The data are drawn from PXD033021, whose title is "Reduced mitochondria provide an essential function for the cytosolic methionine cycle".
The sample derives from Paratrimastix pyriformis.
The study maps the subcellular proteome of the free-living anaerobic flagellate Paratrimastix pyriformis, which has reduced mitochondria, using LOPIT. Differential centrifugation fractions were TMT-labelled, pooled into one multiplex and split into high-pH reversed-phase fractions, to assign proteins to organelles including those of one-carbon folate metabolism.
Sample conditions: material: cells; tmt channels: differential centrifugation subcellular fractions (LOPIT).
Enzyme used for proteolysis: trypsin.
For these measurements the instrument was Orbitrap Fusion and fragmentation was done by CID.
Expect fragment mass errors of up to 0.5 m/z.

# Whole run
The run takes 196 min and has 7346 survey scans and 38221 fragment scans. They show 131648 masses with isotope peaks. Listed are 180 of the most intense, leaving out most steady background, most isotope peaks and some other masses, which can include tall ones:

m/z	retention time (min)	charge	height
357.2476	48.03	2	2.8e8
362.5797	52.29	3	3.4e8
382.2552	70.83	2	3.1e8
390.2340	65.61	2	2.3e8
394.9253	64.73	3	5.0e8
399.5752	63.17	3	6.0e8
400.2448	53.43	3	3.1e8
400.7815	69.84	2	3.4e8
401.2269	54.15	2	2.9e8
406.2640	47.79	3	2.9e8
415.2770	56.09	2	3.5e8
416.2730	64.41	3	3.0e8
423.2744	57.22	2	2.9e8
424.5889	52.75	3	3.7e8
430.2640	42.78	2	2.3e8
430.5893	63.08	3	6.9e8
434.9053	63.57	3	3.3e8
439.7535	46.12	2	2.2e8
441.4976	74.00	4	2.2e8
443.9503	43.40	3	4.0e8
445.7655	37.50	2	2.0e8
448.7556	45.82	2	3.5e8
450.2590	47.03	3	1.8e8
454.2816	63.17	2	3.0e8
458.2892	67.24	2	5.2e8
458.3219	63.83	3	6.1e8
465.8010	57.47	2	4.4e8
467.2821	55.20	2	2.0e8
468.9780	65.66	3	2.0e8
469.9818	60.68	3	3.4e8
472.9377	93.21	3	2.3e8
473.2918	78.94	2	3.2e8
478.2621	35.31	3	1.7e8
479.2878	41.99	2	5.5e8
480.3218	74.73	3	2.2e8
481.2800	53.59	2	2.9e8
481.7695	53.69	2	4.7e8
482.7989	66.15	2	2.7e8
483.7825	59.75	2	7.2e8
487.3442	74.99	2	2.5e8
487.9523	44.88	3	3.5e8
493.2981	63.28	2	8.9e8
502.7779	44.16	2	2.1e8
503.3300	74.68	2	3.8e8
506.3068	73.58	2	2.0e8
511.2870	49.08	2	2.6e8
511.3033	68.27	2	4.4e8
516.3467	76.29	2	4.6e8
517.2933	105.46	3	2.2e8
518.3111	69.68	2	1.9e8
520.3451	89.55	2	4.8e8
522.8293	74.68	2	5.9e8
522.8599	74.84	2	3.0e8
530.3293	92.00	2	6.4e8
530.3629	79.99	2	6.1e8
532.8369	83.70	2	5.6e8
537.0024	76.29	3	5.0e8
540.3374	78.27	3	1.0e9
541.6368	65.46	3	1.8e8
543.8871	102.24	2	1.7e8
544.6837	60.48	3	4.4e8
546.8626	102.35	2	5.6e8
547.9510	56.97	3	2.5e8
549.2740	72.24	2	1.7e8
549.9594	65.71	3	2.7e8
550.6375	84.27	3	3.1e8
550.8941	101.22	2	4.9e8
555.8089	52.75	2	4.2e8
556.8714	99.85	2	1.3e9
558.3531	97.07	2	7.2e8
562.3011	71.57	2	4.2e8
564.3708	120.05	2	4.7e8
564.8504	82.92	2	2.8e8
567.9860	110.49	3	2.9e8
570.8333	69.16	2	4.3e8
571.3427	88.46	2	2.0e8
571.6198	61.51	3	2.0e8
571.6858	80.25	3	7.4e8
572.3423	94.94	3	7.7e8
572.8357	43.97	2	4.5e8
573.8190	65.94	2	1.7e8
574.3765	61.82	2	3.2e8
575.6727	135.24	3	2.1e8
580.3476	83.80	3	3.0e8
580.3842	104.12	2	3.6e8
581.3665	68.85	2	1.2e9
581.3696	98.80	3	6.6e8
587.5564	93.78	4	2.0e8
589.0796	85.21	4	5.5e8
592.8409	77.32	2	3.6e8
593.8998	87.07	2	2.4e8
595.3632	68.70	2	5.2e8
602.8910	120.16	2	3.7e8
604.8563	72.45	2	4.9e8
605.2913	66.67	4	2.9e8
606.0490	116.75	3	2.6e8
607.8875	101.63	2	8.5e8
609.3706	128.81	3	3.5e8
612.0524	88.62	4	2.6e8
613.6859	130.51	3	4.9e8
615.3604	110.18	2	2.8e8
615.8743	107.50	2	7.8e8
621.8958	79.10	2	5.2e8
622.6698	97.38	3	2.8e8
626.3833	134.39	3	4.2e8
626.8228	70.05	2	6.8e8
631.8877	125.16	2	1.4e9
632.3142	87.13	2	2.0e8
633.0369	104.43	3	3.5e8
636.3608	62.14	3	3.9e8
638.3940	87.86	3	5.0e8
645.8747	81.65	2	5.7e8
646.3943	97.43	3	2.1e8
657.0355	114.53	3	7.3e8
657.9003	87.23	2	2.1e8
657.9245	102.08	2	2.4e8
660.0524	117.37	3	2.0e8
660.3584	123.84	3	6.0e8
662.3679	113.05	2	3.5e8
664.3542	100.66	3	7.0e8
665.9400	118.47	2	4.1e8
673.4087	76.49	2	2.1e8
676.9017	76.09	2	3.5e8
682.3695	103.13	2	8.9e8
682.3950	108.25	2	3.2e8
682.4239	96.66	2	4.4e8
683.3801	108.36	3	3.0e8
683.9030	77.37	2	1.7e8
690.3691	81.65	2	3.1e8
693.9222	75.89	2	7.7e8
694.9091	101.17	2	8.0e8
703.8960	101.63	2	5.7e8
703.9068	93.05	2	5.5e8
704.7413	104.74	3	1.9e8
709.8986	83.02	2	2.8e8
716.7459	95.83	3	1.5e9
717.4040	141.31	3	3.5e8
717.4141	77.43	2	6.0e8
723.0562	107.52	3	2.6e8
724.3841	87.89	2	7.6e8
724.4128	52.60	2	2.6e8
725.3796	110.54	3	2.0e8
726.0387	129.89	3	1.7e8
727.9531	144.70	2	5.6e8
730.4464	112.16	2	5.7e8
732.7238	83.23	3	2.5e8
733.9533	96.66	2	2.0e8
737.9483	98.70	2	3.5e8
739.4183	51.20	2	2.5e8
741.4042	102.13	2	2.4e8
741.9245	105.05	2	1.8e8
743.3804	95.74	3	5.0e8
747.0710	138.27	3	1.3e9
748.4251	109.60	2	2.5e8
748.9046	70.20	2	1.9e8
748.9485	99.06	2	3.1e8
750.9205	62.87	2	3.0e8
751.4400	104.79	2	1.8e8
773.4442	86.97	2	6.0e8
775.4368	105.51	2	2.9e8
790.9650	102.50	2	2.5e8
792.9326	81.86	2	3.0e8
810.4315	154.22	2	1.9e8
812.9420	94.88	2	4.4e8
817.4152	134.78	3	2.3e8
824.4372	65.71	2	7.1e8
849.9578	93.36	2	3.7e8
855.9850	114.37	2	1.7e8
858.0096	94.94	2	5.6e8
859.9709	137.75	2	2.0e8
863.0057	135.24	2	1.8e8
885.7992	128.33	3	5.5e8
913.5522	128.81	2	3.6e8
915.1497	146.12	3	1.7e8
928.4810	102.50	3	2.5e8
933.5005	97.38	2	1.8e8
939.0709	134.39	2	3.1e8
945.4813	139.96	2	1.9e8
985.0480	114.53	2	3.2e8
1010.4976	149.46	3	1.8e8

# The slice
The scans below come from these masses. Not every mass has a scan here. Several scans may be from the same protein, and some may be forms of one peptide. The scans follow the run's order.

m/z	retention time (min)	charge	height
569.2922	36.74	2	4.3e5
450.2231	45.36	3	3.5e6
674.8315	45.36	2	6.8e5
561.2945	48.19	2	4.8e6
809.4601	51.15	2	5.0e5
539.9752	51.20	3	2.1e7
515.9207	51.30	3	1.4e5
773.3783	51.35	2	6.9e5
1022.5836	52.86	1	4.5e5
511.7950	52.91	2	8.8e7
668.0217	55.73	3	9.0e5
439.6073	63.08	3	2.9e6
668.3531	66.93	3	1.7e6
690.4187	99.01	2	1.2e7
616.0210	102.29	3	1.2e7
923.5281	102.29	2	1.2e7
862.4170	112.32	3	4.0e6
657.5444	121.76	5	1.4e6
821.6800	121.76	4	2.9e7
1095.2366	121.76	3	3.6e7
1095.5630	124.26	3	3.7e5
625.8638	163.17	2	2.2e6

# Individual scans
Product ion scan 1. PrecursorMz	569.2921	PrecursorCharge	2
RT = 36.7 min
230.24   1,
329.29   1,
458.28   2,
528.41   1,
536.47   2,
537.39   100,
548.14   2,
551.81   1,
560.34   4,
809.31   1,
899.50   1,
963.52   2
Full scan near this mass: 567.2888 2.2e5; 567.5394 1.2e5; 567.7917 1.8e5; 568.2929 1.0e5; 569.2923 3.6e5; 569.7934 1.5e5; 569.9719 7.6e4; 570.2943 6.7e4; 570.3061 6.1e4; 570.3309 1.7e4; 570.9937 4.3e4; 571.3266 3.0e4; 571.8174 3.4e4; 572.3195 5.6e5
Leading candidate: [TMT6plex]-VEGATM[Oxidation]ER [80%]; alternatively [TMT6plex]-VEEQM[Oxidation]TR [10%]
Another sequence also explains some of the peaks.
Source protein: phenylalanine--tRNA ligase (PAPYR_1320, A0ABQ8UX44), if the peptide is right
Assignments for the leading candidate:
  329.29 b1
  458.28 b2
  560.34 parent-H2O²⁺
  963.52 b7

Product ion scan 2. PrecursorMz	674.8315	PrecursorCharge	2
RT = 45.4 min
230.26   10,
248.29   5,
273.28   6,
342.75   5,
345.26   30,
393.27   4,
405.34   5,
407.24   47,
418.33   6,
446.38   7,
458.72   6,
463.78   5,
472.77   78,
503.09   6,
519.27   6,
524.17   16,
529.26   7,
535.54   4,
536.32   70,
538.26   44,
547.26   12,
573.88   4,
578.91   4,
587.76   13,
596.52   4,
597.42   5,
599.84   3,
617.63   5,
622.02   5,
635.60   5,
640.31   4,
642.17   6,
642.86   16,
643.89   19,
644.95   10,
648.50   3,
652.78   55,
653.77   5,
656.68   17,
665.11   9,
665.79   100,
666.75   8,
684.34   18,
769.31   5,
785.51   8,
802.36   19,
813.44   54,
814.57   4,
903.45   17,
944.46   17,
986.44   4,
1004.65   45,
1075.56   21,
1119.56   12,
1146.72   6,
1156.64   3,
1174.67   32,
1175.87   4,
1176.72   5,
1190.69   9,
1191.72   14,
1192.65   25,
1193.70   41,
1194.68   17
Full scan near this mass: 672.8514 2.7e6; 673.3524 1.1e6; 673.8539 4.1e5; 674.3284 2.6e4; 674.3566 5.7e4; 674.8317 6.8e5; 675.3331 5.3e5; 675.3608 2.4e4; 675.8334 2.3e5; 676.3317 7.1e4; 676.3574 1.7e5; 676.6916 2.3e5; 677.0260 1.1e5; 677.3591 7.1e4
Leading candidate: [TMT6plex]-DTTHEMMVR [99%]
Source protein: phenylalanine--tRNA ligase (PAPYR_1320, A0ABQ8UX44)
Assignments:
  345.26 b1
  405.34 y3
  407.24 b5²⁺
  418.33 a2
  446.38 b2
  472.77 b6²⁺
  529.26 b3-H2O
  536.32 y4
  538.26 b7²⁺
  547.26 b3
  587.76 b8²⁺
  665.79 parent-H2O²⁺
  684.34 b4
  802.36 y6
  813.44 b5
  814.57 b5 iso1
  903.45 y7
  944.46 b6
  986.44 y8-H2O
  1004.65 y8
  1075.56 b7
  1156.64 b8-H2O
  1174.67 b8

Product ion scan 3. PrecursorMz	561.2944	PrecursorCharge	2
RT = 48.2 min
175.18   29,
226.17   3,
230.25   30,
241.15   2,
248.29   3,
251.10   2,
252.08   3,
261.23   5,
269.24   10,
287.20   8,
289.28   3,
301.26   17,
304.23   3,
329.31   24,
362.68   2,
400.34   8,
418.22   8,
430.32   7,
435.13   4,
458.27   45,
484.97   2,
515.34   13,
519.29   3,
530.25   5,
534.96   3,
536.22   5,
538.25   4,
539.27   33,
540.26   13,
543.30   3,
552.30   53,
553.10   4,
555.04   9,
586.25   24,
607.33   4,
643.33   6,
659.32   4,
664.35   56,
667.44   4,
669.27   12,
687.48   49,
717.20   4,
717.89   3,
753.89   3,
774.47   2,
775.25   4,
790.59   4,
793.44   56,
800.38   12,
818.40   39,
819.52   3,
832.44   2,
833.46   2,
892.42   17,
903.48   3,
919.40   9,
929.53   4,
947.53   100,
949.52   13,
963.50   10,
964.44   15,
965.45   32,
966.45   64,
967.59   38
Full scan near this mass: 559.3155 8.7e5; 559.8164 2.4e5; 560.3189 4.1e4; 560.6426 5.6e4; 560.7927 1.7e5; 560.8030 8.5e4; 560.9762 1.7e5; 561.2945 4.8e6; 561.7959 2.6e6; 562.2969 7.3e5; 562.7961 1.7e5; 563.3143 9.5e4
Leading candidate: [TMT6plex]-VEGATMER [99%]
Source protein: phenylalanine--tRNA ligase (PAPYR_1320, A0ABQ8UX44)
Assignments:
  175.18 y1
  287.20 y2-NH3
  301.26 a1
  304.23 y2
  329.31 b1
  418.22 y3-NH3
  430.32 a2
  435.13 y3
  458.27 b2
  515.34 b3
  519.29 y4-NH3
  536.22 y4
  552.30 parent-H2O²⁺
  586.25 b4
  607.33 y5
  664.35 y6
  687.48 b5
  793.44 y7
  800.38 b6-H2O
  818.40 b6
  819.52 b6 iso1
  929.53 b7-H2O
  947.53 b7

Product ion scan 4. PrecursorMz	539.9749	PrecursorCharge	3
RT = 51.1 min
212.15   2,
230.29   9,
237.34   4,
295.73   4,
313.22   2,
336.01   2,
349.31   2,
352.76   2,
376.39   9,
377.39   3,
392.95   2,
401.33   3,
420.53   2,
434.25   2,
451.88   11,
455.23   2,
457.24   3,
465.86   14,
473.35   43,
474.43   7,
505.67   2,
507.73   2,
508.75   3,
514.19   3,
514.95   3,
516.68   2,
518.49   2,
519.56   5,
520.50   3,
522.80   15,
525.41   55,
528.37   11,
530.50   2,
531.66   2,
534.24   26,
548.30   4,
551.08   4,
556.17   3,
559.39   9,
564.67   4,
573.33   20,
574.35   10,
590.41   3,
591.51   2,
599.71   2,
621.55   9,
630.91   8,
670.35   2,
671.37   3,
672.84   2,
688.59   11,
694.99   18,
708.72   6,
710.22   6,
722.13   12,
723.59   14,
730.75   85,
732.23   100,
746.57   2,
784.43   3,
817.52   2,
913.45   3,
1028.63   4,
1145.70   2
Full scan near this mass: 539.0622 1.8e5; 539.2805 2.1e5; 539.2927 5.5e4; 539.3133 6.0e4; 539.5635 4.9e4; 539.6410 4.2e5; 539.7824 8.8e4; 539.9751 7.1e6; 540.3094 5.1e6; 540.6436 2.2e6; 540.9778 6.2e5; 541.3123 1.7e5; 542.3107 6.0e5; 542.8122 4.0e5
Leading candidate: [TMT6plex]-FGRPNENTPK[TMT6plex] [98%]
Source protein: Centromere/microtubule-binding protein cbf5 (PAPYR_3224, A0ABQ8UN45)
Assignments:
  237.34 y2²⁺
  295.73 b3²⁺
  376.39 y1
  401.33 b5²⁺
  434.25 b2
  465.86 b6²⁺
  473.35 y2
  474.43 y2 iso1
  522.80 b7²⁺
  534.24 parent-H2O³⁺
  573.33 b8²⁺ or b3-NH3
  590.41 b3
  621.55 y9²⁺
  671.37 y4-NH3
  688.59 y4
  817.52 y5
  1028.63 y7
  1145.70 b8

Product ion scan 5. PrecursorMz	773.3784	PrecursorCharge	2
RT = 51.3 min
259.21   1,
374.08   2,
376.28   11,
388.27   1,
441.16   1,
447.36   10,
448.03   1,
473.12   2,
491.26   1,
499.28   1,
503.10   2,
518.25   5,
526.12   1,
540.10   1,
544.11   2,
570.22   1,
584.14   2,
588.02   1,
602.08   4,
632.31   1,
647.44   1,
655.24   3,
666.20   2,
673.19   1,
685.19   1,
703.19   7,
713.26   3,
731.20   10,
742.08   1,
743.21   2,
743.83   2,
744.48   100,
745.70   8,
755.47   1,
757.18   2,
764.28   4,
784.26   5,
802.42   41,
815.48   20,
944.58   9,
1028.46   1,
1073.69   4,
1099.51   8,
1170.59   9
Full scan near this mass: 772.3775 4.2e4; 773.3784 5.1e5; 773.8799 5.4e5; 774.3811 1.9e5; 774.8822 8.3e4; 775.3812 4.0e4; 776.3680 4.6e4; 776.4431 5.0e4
Leading candidate: VDEEEEAPEAAK[TMT6plex] [99%]
Source protein: Centromere/microtubule-binding protein cbf5 (PAPYR_3224, A0ABQ8UN45)
Assignments:
  376.28 y1
  447.36 y2
  518.25 y3
  703.19 a6
  713.26 b6-H2O
  731.20 b6
  744.48 y5
  764.28 parent-H2O²⁺
  784.26 b7-H2O
  802.42 b7
  815.48 y6
  944.58 y7
  1073.69 y8
  1099.51 b10
  1170.59 b11

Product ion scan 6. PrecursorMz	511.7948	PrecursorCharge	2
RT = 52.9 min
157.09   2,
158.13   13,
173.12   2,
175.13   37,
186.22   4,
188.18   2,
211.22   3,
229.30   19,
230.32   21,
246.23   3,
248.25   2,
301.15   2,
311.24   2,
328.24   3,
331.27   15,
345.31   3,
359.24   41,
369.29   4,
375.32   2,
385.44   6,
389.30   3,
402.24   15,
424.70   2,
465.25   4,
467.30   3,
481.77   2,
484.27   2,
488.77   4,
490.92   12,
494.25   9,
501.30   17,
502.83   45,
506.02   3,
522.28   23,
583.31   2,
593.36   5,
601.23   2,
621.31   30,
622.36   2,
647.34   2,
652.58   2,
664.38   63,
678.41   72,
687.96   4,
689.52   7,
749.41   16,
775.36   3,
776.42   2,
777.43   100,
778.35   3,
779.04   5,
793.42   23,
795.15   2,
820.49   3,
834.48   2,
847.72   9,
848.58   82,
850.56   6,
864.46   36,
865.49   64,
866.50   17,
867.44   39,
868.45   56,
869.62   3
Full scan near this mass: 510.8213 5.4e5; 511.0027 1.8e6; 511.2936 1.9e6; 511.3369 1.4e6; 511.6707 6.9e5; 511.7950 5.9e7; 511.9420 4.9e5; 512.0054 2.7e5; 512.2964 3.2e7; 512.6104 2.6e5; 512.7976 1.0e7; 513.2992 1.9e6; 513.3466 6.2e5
Leading candidate: [TMT6plex]-EYVGVAR [99%]
Source protein: Centromere/microtubule-binding protein cbf5 (PAPYR_3224, A0ABQ8UN45)
Assignments:
  157.09 y1-H2O
  158.13 y1-NH3
  175.13 y1
  246.23 y2
  328.24 y3-NH3
  331.27 a1
  345.31 y3
  359.24 b1
  402.24 y4
  484.27 y5-NH3
  494.25 a2
  501.30 y5
  502.83 parent-H2O²⁺
  522.28 b2
  593.36 a3
  621.31 b3
  622.36 b3 iso1
  664.38 y6
  678.41 b4
  749.41 a5
  777.43 b5
  778.35 b5 iso1
  820.49 a6
  848.58 b6

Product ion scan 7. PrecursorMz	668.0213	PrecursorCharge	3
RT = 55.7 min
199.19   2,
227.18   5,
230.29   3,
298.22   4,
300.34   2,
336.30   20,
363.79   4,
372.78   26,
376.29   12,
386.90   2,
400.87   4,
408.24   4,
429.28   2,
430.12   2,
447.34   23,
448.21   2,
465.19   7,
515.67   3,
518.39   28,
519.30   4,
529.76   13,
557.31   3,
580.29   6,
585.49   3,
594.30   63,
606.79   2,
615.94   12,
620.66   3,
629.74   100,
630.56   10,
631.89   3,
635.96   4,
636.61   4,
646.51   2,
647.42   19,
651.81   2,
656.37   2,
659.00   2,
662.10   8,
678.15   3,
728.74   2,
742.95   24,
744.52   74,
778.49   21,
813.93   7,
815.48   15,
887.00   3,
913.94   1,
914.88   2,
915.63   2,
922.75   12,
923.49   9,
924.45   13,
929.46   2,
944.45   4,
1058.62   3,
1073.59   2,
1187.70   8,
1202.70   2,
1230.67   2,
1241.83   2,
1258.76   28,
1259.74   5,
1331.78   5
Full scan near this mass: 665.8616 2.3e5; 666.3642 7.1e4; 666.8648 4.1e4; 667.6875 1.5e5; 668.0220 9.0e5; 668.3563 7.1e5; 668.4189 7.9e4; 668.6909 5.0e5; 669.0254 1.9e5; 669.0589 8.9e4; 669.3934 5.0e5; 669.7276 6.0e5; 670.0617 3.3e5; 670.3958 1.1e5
Compared with scan 5, the neutral mass is about 456.30 Da heavier. Shared peaks include scan 5's y1, y2, y3, y5, y6, y7 and y8. Moved by the same mass: that scan's b6 to 1187.70 (b8 here), b7 to 1258.76 (b9 here).
Leading candidate: [TMT6plex]-ARVDEEEEAPEAAK[TMT6plex] [99%]
Source protein: Centromere/microtubule-binding protein cbf5 (PAPYR_3224, A0ABQ8UN45)
Assignments:
  336.30 b4²⁺
  372.78 y5²⁺
  376.29 y1
  400.87 b5²⁺
  408.24 y6²⁺
  447.34 y2
  448.21 y2 iso1
  465.19 b6²⁺
  518.39 y3
  519.30 y3 iso1
  529.76 b7²⁺
  585.49 b8-H2O²⁺
  594.30 b8²⁺
  629.74 b9²⁺
  647.42 y4
  662.10 parent-H2O³⁺
  742.95 b11²⁺
  744.52 y5
  778.49 b12²⁺
  813.93 b13²⁺
  815.48 y6
  944.45 y7
  1058.62 b7
  1073.59 y8
  1187.70 b8
  1202.70 y9
  1258.76 b9
  1259.74 b9 iso1
  1331.78 y10

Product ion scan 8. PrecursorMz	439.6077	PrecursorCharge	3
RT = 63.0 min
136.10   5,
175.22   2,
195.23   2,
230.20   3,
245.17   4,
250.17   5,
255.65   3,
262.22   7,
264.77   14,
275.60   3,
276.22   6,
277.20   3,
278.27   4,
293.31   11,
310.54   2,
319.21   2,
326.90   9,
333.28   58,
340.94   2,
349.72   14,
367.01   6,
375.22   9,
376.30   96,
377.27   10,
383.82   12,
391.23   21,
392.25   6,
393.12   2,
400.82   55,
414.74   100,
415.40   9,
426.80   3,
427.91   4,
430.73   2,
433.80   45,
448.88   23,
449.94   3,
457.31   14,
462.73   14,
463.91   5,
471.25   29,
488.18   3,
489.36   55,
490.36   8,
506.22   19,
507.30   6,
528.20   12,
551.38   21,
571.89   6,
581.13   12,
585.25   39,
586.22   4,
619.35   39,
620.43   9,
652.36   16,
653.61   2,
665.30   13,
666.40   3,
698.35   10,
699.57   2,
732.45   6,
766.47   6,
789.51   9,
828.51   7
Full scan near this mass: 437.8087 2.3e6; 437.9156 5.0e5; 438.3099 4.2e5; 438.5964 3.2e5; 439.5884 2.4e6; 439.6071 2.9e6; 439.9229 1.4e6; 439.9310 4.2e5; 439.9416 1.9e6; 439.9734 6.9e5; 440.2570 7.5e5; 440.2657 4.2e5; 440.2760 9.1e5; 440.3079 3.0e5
Leading candidate: [TMT6plex]-HALNYLK[TMT6plex] [99%]
Source protein: phenylalanine--tRNA ligase (PAPYR_1320, A0ABQ8UX44)
Assignments:
  136.10 imm. Y
  245.17 y2²⁺
  276.22 b3²⁺
  326.90 y3²⁺
  333.28 b4²⁺
  376.30 y1
  377.27 y1 iso1
  383.82 y4²⁺
  414.74 b5²⁺
  433.80 parent-H2O³⁺
  462.73 b6-NH3²⁺ or b6-H2O²⁺
  471.25 b6²⁺ or y2-H2O
  489.36 y2
  490.36 y2 iso1
  551.38 b3
  652.36 y3
  665.30 b4
  666.40 b4 iso1
  766.47 y4
  828.51 b5

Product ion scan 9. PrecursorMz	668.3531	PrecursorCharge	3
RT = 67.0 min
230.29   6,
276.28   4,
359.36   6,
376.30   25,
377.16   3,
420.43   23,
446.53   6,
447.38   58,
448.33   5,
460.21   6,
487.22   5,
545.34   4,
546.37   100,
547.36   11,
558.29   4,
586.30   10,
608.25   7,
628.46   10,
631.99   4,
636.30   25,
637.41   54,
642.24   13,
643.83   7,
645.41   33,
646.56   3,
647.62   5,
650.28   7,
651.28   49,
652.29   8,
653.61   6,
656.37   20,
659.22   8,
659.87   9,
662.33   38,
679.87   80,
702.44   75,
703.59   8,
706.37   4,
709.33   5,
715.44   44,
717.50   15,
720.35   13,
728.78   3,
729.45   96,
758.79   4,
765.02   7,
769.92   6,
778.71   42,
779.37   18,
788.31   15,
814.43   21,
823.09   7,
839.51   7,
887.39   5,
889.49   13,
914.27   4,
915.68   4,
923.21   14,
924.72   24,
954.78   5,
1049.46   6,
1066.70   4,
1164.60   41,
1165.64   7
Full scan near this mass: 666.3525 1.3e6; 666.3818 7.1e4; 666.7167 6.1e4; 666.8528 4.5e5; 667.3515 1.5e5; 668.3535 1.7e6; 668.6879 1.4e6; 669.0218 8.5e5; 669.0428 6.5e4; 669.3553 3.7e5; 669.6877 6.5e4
Leading candidate: [TMT6plex]-EQVMATC[Carbamidomethyl]DHGVVAK[TMT6plex] [99%]
Source protein: Centromere/microtubule-binding protein cbf5 (PAPYR_3224, A0ABQ8UN45)
Assignments:
  376.30 y1
  377.16 y1 iso1
  420.43 y6²⁺
  447.38 y2
  448.33 y2 iso1
  487.22 b2
  546.37 y3
  547.36 y3 iso1
  586.30 b3
  608.25 y9²⁺
  628.46 y4-NH3
  642.24 b9-H2O²⁺
  643.83 y10²⁺
  645.41 y4
  646.56 y4 iso1
  651.28 b9²⁺
  662.33 parent-H2O³⁺
  679.87 b10²⁺
  702.44 y5
  703.59 y5 iso1
  709.33 y11²⁺
  717.50 b4
  720.35 b11-H2O²⁺
  729.45 b11²⁺
  769.92 b12-H2O²⁺
  778.71 b12²⁺
  788.31 b5
  823.09 y13²⁺
  839.51 y6
  889.49 b6
  1049.46 b7
  1164.60 b8
  1165.64 b8 iso1

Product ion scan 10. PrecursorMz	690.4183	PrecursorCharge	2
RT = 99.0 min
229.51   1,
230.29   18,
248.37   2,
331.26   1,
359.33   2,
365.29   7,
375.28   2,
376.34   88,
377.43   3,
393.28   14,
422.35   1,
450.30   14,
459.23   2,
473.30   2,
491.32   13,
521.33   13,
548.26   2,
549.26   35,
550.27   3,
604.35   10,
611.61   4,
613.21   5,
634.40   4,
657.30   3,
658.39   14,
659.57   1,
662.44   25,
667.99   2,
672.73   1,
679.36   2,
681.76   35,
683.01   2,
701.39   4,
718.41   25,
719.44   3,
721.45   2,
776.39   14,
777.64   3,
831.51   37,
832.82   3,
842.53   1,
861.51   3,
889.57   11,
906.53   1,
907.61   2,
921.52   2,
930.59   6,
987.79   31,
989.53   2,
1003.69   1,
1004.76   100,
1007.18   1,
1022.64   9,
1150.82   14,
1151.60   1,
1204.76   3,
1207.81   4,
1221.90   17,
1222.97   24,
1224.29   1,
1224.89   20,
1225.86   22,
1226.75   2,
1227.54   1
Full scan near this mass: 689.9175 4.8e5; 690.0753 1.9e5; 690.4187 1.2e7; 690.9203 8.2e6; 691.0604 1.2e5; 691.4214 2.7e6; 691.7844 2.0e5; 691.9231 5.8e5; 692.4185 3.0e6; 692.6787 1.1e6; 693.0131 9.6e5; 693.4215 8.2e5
Leading candidate: [TMT6plex]-YGVINLDK[TMT6plex] [99%]
Source protein: Centromere/microtubule-binding protein cbf5 (PAPYR_3224, A0ABQ8UN45)
Assignments:
  365.29 a1
  376.34 y1
  377.43 y1 iso1
  393.28 b1
  450.30 b2
  491.32 y2
  521.33 a3
  549.26 b3
  550.27 b3 iso1
  604.35 y3
  634.40 a4
  662.44 b4
  681.76 parent-H2O²⁺
  701.39 y4-NH3
  718.41 y4
  719.44 y4 iso1
  776.39 b5
  831.51 y5
  861.51 a6
  889.57 b6
  930.59 y6
  987.79 y7
  1004.76 b7

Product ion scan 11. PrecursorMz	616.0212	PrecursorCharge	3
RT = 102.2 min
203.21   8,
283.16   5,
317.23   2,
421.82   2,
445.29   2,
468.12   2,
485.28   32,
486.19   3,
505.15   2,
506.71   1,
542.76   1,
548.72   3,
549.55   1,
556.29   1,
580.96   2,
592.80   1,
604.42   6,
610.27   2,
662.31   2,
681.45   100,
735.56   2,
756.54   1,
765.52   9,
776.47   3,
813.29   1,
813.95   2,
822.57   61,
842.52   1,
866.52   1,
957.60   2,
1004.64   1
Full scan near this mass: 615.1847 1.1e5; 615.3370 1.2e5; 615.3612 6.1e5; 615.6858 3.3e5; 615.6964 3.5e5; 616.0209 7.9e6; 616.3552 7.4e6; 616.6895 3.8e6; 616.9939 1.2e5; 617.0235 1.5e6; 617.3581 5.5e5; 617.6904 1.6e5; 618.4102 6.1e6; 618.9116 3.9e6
Against scan 10, the neutral mass is about 466.22 Da heavier. Shared peaks include that scan's b5 and b7. Moved by the same mass: that scan's y1 to 842.52 (y6 here), y2 to 957.60 (y7 here).
Leading candidate: [TMT6plex]-YGVINLDK[TMT6plex]PANPS [99%]
Source protein: Centromere/microtubule-binding protein cbf5 (PAPYR_3224, A0ABQ8UN45)
Assignments:
  203.21 y2
  317.23 y3
  485.28 y5
  486.19 y5 iso1
  681.45 b8²⁺
  765.52 b10²⁺
  776.47 b5
  822.57 b11²⁺
  842.52 y6
  957.60 y7
  1004.64 b7

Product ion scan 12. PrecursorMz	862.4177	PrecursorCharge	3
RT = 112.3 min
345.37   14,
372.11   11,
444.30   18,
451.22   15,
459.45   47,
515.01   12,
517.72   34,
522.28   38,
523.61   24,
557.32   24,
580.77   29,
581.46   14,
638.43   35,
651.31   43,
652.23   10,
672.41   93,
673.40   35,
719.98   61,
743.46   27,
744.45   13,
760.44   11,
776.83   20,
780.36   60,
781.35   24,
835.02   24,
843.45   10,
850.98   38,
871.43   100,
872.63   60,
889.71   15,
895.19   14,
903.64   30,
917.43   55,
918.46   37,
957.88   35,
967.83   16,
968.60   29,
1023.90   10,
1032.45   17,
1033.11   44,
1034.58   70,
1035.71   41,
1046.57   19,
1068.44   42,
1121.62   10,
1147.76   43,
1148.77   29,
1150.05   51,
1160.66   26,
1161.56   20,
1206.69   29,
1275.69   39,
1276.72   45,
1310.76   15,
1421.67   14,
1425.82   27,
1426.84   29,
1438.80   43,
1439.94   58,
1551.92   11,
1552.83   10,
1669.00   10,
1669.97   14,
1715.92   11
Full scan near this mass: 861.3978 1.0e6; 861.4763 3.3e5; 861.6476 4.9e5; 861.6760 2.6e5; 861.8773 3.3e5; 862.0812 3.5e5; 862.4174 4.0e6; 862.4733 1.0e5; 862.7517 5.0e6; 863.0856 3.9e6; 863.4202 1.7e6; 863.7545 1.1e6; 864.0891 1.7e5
Leading candidate: [TMT6plex]-DVLDAQYLYDNEHEEAYLR [99%]
Source protein: Centromere/microtubule-binding protein cbf5 (PAPYR_3224, A0ABQ8UN45)
Assignments:
  444.30 b2
  451.22 y3
  459.45 y7²⁺
  522.28 y4
  557.32 b3
  580.77 y9²⁺
  638.43 y10²⁺
  651.31 y5
  652.23 y5 iso1
  672.41 b4
  673.40 b4 iso1
  719.98 y11²⁺
  743.46 b5
  744.45 b5 iso1
  776.83 y12²⁺
  780.36 y6
  781.35 y6 iso1
  835.02 b12²⁺
  843.45 a6
  871.43 b6
  903.64 b13²⁺
  917.43 y7
  918.46 y7 iso1
  957.88 y15²⁺
  967.83 b14²⁺
  1032.45 b15²⁺
  1034.58 b7
  1035.71 b7 iso1
  1046.57 y8
  1068.44 b16²⁺
  1147.76 b8
  1148.77 b8 iso1
  1160.66 y9
  1161.56 y9 iso1
  1275.69 y10
  1310.76 b9
  1425.82 b10
  1426.84 b10 iso1

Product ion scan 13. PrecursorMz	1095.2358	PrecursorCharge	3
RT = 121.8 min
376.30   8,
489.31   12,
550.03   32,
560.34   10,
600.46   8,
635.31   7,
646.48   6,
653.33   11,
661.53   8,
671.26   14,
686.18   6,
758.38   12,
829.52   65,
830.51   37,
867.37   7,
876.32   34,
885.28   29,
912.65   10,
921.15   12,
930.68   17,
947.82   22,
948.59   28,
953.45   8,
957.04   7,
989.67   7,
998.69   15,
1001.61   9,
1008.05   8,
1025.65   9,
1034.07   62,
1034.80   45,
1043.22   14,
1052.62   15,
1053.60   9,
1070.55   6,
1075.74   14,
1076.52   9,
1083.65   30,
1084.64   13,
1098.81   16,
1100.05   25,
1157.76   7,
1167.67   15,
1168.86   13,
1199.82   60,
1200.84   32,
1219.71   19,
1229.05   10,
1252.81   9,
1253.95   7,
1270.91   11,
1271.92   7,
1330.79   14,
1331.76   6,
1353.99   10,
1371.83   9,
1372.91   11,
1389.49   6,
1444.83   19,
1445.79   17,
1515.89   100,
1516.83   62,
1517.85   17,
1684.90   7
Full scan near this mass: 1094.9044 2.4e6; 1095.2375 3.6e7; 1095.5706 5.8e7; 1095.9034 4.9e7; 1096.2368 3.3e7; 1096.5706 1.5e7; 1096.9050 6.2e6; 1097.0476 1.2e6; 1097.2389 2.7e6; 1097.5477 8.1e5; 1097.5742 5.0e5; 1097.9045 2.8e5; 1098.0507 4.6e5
Leading candidate: [TMT6plex]-EWTSGYVDYNAPAGTATATPATPATALK[TMT6plex] [99%]
Source protein: Centromere/microtubule-binding protein cbf5 (PAPYR_3224, A0ABQ8UN45)
Assignments:
  376.30 y1
  489.31 y2
  550.03 y9²⁺
  600.46 y10²⁺
  646.48 b3
  661.53 y4
  829.52 y6
  830.51 y6 iso1
  876.32 y17-H2O²⁺
  885.28 y17²⁺
  912.65 y7-H2O or b15-H2O²⁺
  930.68 y7
  953.45 b6
  957.04 b16²⁺
  998.69 b17-H2O²⁺
  1001.61 y8
  1034.07 b18-H2O²⁺
  1043.22 b18²⁺
  1052.62 b7
  1053.60 b7 iso1
  1098.81 y9
  1167.67 b8
  1168.86 b8 iso1
  1199.82 y10
  1200.84 y10 iso1
  1252.81 y11-H2O
  1253.95 y11-H2O iso1
  1270.91 y11
  1271.92 y11 iso1
  1330.79 b9
  1331.76 b9 iso1
  1371.83 y12
  1389.49 b26-H2O²⁺
  1444.83 b10
  1445.79 b10 iso1
  1515.89 b11
  1516.83 b11 iso1

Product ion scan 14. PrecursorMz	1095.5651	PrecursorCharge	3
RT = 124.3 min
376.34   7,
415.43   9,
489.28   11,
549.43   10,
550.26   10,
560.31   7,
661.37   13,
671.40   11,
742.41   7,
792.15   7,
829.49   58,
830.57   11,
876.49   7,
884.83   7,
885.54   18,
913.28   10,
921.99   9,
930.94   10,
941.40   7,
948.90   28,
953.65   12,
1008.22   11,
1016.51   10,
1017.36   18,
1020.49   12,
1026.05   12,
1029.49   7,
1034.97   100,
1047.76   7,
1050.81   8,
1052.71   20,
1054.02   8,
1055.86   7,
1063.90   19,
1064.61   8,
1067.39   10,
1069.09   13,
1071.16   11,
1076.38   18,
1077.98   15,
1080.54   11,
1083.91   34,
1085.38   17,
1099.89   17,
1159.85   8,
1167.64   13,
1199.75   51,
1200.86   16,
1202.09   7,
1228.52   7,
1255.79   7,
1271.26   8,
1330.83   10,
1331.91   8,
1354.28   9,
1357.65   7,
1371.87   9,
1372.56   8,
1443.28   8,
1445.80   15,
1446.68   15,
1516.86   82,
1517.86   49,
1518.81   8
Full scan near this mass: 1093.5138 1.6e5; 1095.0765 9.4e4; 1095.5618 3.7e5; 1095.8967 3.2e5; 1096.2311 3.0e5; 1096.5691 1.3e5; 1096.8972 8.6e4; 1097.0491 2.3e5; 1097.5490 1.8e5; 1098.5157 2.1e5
Relative to scan 13, the neutral mass is about 0.99 Da heavier. The peaks in common include scan 13's y1, y2, y4, y6, y7, y9²⁺, y10 and y12.
Leading candidate: [TMT6plex]-EWTSGYVDYN[Deamidated]APAGTATATPATPATALK[TMT6plex] [95%]
Source protein: Centromere/microtubule-binding protein cbf5 (PAPYR_3224, A0ABQ8UN45)
Assignments:
  376.34 y1
  415.43 y6²⁺
  489.28 y2
  550.26 y9²⁺
  661.37 y4
  792.15 y15-H2O²⁺
  829.49 y6
  830.57 y6 iso1
  913.28 b15-H2O²⁺
  921.99 b15²⁺
  930.94 y7
  953.65 b6
  1008.22 b17²⁺
  1034.97 b18-H2O²⁺
  1050.81 y20-H2O²⁺
  1052.71 b7
  1085.38 b19-H2O²⁺
  1167.64 b8
  1199.75 y10
  1200.86 y10 iso1
  1330.83 b9
  1331.91 b9 iso1
  1354.28 b25-H2O²⁺
  1371.87 y12
  1445.80 b10
  1446.68 b10 iso1
  1516.86 b11
  1517.86 b11 iso1

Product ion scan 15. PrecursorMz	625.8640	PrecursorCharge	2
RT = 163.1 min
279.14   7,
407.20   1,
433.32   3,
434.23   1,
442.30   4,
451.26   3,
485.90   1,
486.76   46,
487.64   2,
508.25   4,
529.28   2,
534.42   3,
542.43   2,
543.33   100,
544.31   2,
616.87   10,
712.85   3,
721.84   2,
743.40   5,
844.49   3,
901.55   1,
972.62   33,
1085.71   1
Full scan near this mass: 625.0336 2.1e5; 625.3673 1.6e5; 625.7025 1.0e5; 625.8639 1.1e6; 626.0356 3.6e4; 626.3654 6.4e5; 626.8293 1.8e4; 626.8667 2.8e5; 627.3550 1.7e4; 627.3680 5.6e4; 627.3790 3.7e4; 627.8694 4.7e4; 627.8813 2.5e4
Leading candidate: [TMT6plex]-GLETLTGALF [99%]
Source protein: Centromere/microtubule-binding protein cbf5 (PAPYR_3224, A0ABQ8UN45)
Assignments:
  279.14 y2
  407.20 y4
  508.25 y5
  529.28 b3
  616.87 parent-H2O²⁺
  743.40 b5
  844.49 b6
  901.55 b7
  972.62 b8
  1085.71 b9

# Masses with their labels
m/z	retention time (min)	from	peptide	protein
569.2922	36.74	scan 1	[TMT6plex]-VEGATM[Oxidation]ER (uncertain)	phenylalanine--tRNA ligase (A0ABQ8UX44), if the peptide is right
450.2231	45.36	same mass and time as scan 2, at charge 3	[TMT6plex]-DTTHEMMVR	phenylalanine--tRNA ligase (A0ABQ8UX44)
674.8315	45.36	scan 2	[TMT6plex]-DTTHEMMVR	phenylalanine--tRNA ligase (A0ABQ8UX44)
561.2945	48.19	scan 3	[TMT6plex]-VEGATMER	phenylalanine--tRNA ligase (A0ABQ8UX44)
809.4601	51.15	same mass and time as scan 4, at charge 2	[TMT6plex]-FGRPNENTPK[TMT6plex]	Centromere/microtubule-binding protein cbf5 (A0ABQ8UN45)
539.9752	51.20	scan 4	[TMT6plex]-FGRPNENTPK[TMT6plex]	Centromere/microtubule-binding protein cbf5 (A0ABQ8UN45)
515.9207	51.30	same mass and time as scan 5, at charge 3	VDEEEEAPEAAK[TMT6plex]	Centromere/microtubule-binding protein cbf5 (A0ABQ8UN45)
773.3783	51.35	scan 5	VDEEEEAPEAAK[TMT6plex]	Centromere/microtubule-binding protein cbf5 (A0ABQ8UN45)
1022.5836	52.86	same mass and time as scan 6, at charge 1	[TMT6plex]-EYVGVAR	Centromere/microtubule-binding protein cbf5 (A0ABQ8UN45)
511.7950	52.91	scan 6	[TMT6plex]-EYVGVAR	Centromere/microtubule-binding protein cbf5 (A0ABQ8UN45)
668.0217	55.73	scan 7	[TMT6plex]-ARVDEEEEAPEAAK[TMT6plex]	Centromere/microtubule-binding protein cbf5 (A0ABQ8UN45)
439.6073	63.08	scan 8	[TMT6plex]-HALNYLK[TMT6plex]	phenylalanine--tRNA ligase (A0ABQ8UX44)
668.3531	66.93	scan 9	[TMT6plex]-EQVMATC[Carbamidomethyl]DHGVVAK[TMT6plex]	Centromere/microtubule-binding protein cbf5 (A0ABQ8UN45)
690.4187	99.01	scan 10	[TMT6plex]-YGVINLDK[TMT6plex]	Centromere/microtubule-binding protein cbf5 (A0ABQ8UN45)
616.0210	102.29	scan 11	[TMT6plex]-YGVINLDK[TMT6plex]PANPS	Centromere/microtubule-binding protein cbf5 (A0ABQ8UN45)
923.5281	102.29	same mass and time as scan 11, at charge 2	[TMT6plex]-YGVINLDK[TMT6plex]PANPS	Centromere/microtubule-binding protein cbf5 (A0ABQ8UN45)
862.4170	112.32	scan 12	[TMT6plex]-DVLDAQYLYDNEHEEAYLR	Centromere/microtubule-binding protein cbf5 (A0ABQ8UN45)
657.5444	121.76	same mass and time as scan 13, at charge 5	[TMT6plex]-EWTSGYVDYNAPAGTATATPATPATALK[TMT6plex]	Centromere/microtubule-binding protein cbf5 (A0ABQ8UN45)
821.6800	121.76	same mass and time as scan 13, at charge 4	[TMT6plex]-EWTSGYVDYNAPAGTATATPATPATALK[TMT6plex]	Centromere/microtubule-binding protein cbf5 (A0ABQ8UN45)
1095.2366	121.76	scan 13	[TMT6plex]-EWTSGYVDYNAPAGTATATPATPATALK[TMT6plex]	Centromere/microtubule-binding protein cbf5 (A0ABQ8UN45)
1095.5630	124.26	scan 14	[TMT6plex]-EWTSGYVDYN[Deamidated]APAGTATATPATPATALK[TMT6plex]	Centromere/microtubule-binding protein cbf5 (A0ABQ8UN45)
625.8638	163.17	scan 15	[TMT6plex]-GLETLTGALF	Centromere/microtubule-binding protein cbf5 (A0ABQ8UN45)

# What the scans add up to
- Scans 2, 3 and 8: 3 peptides of phenylalanine--tRNA ligase (PAPYR_1320, A0ABQ8UX44). These scans cover residues 110-116 and 133-149 of its 504 residues. Scan 1 may belong here too.
- Scans 4, 5, 6, 7, 9, 10, 11, 12, 13, 14 and 15: 10 peptides of Centromere/microtubule-binding protein cbf5 (PAPYR_3224, A0ABQ8UN45). These scans cover residues 67-79, 130-136, 150-159, 243-261, 330-343, 379-416 and 432-445 of its 849 residues.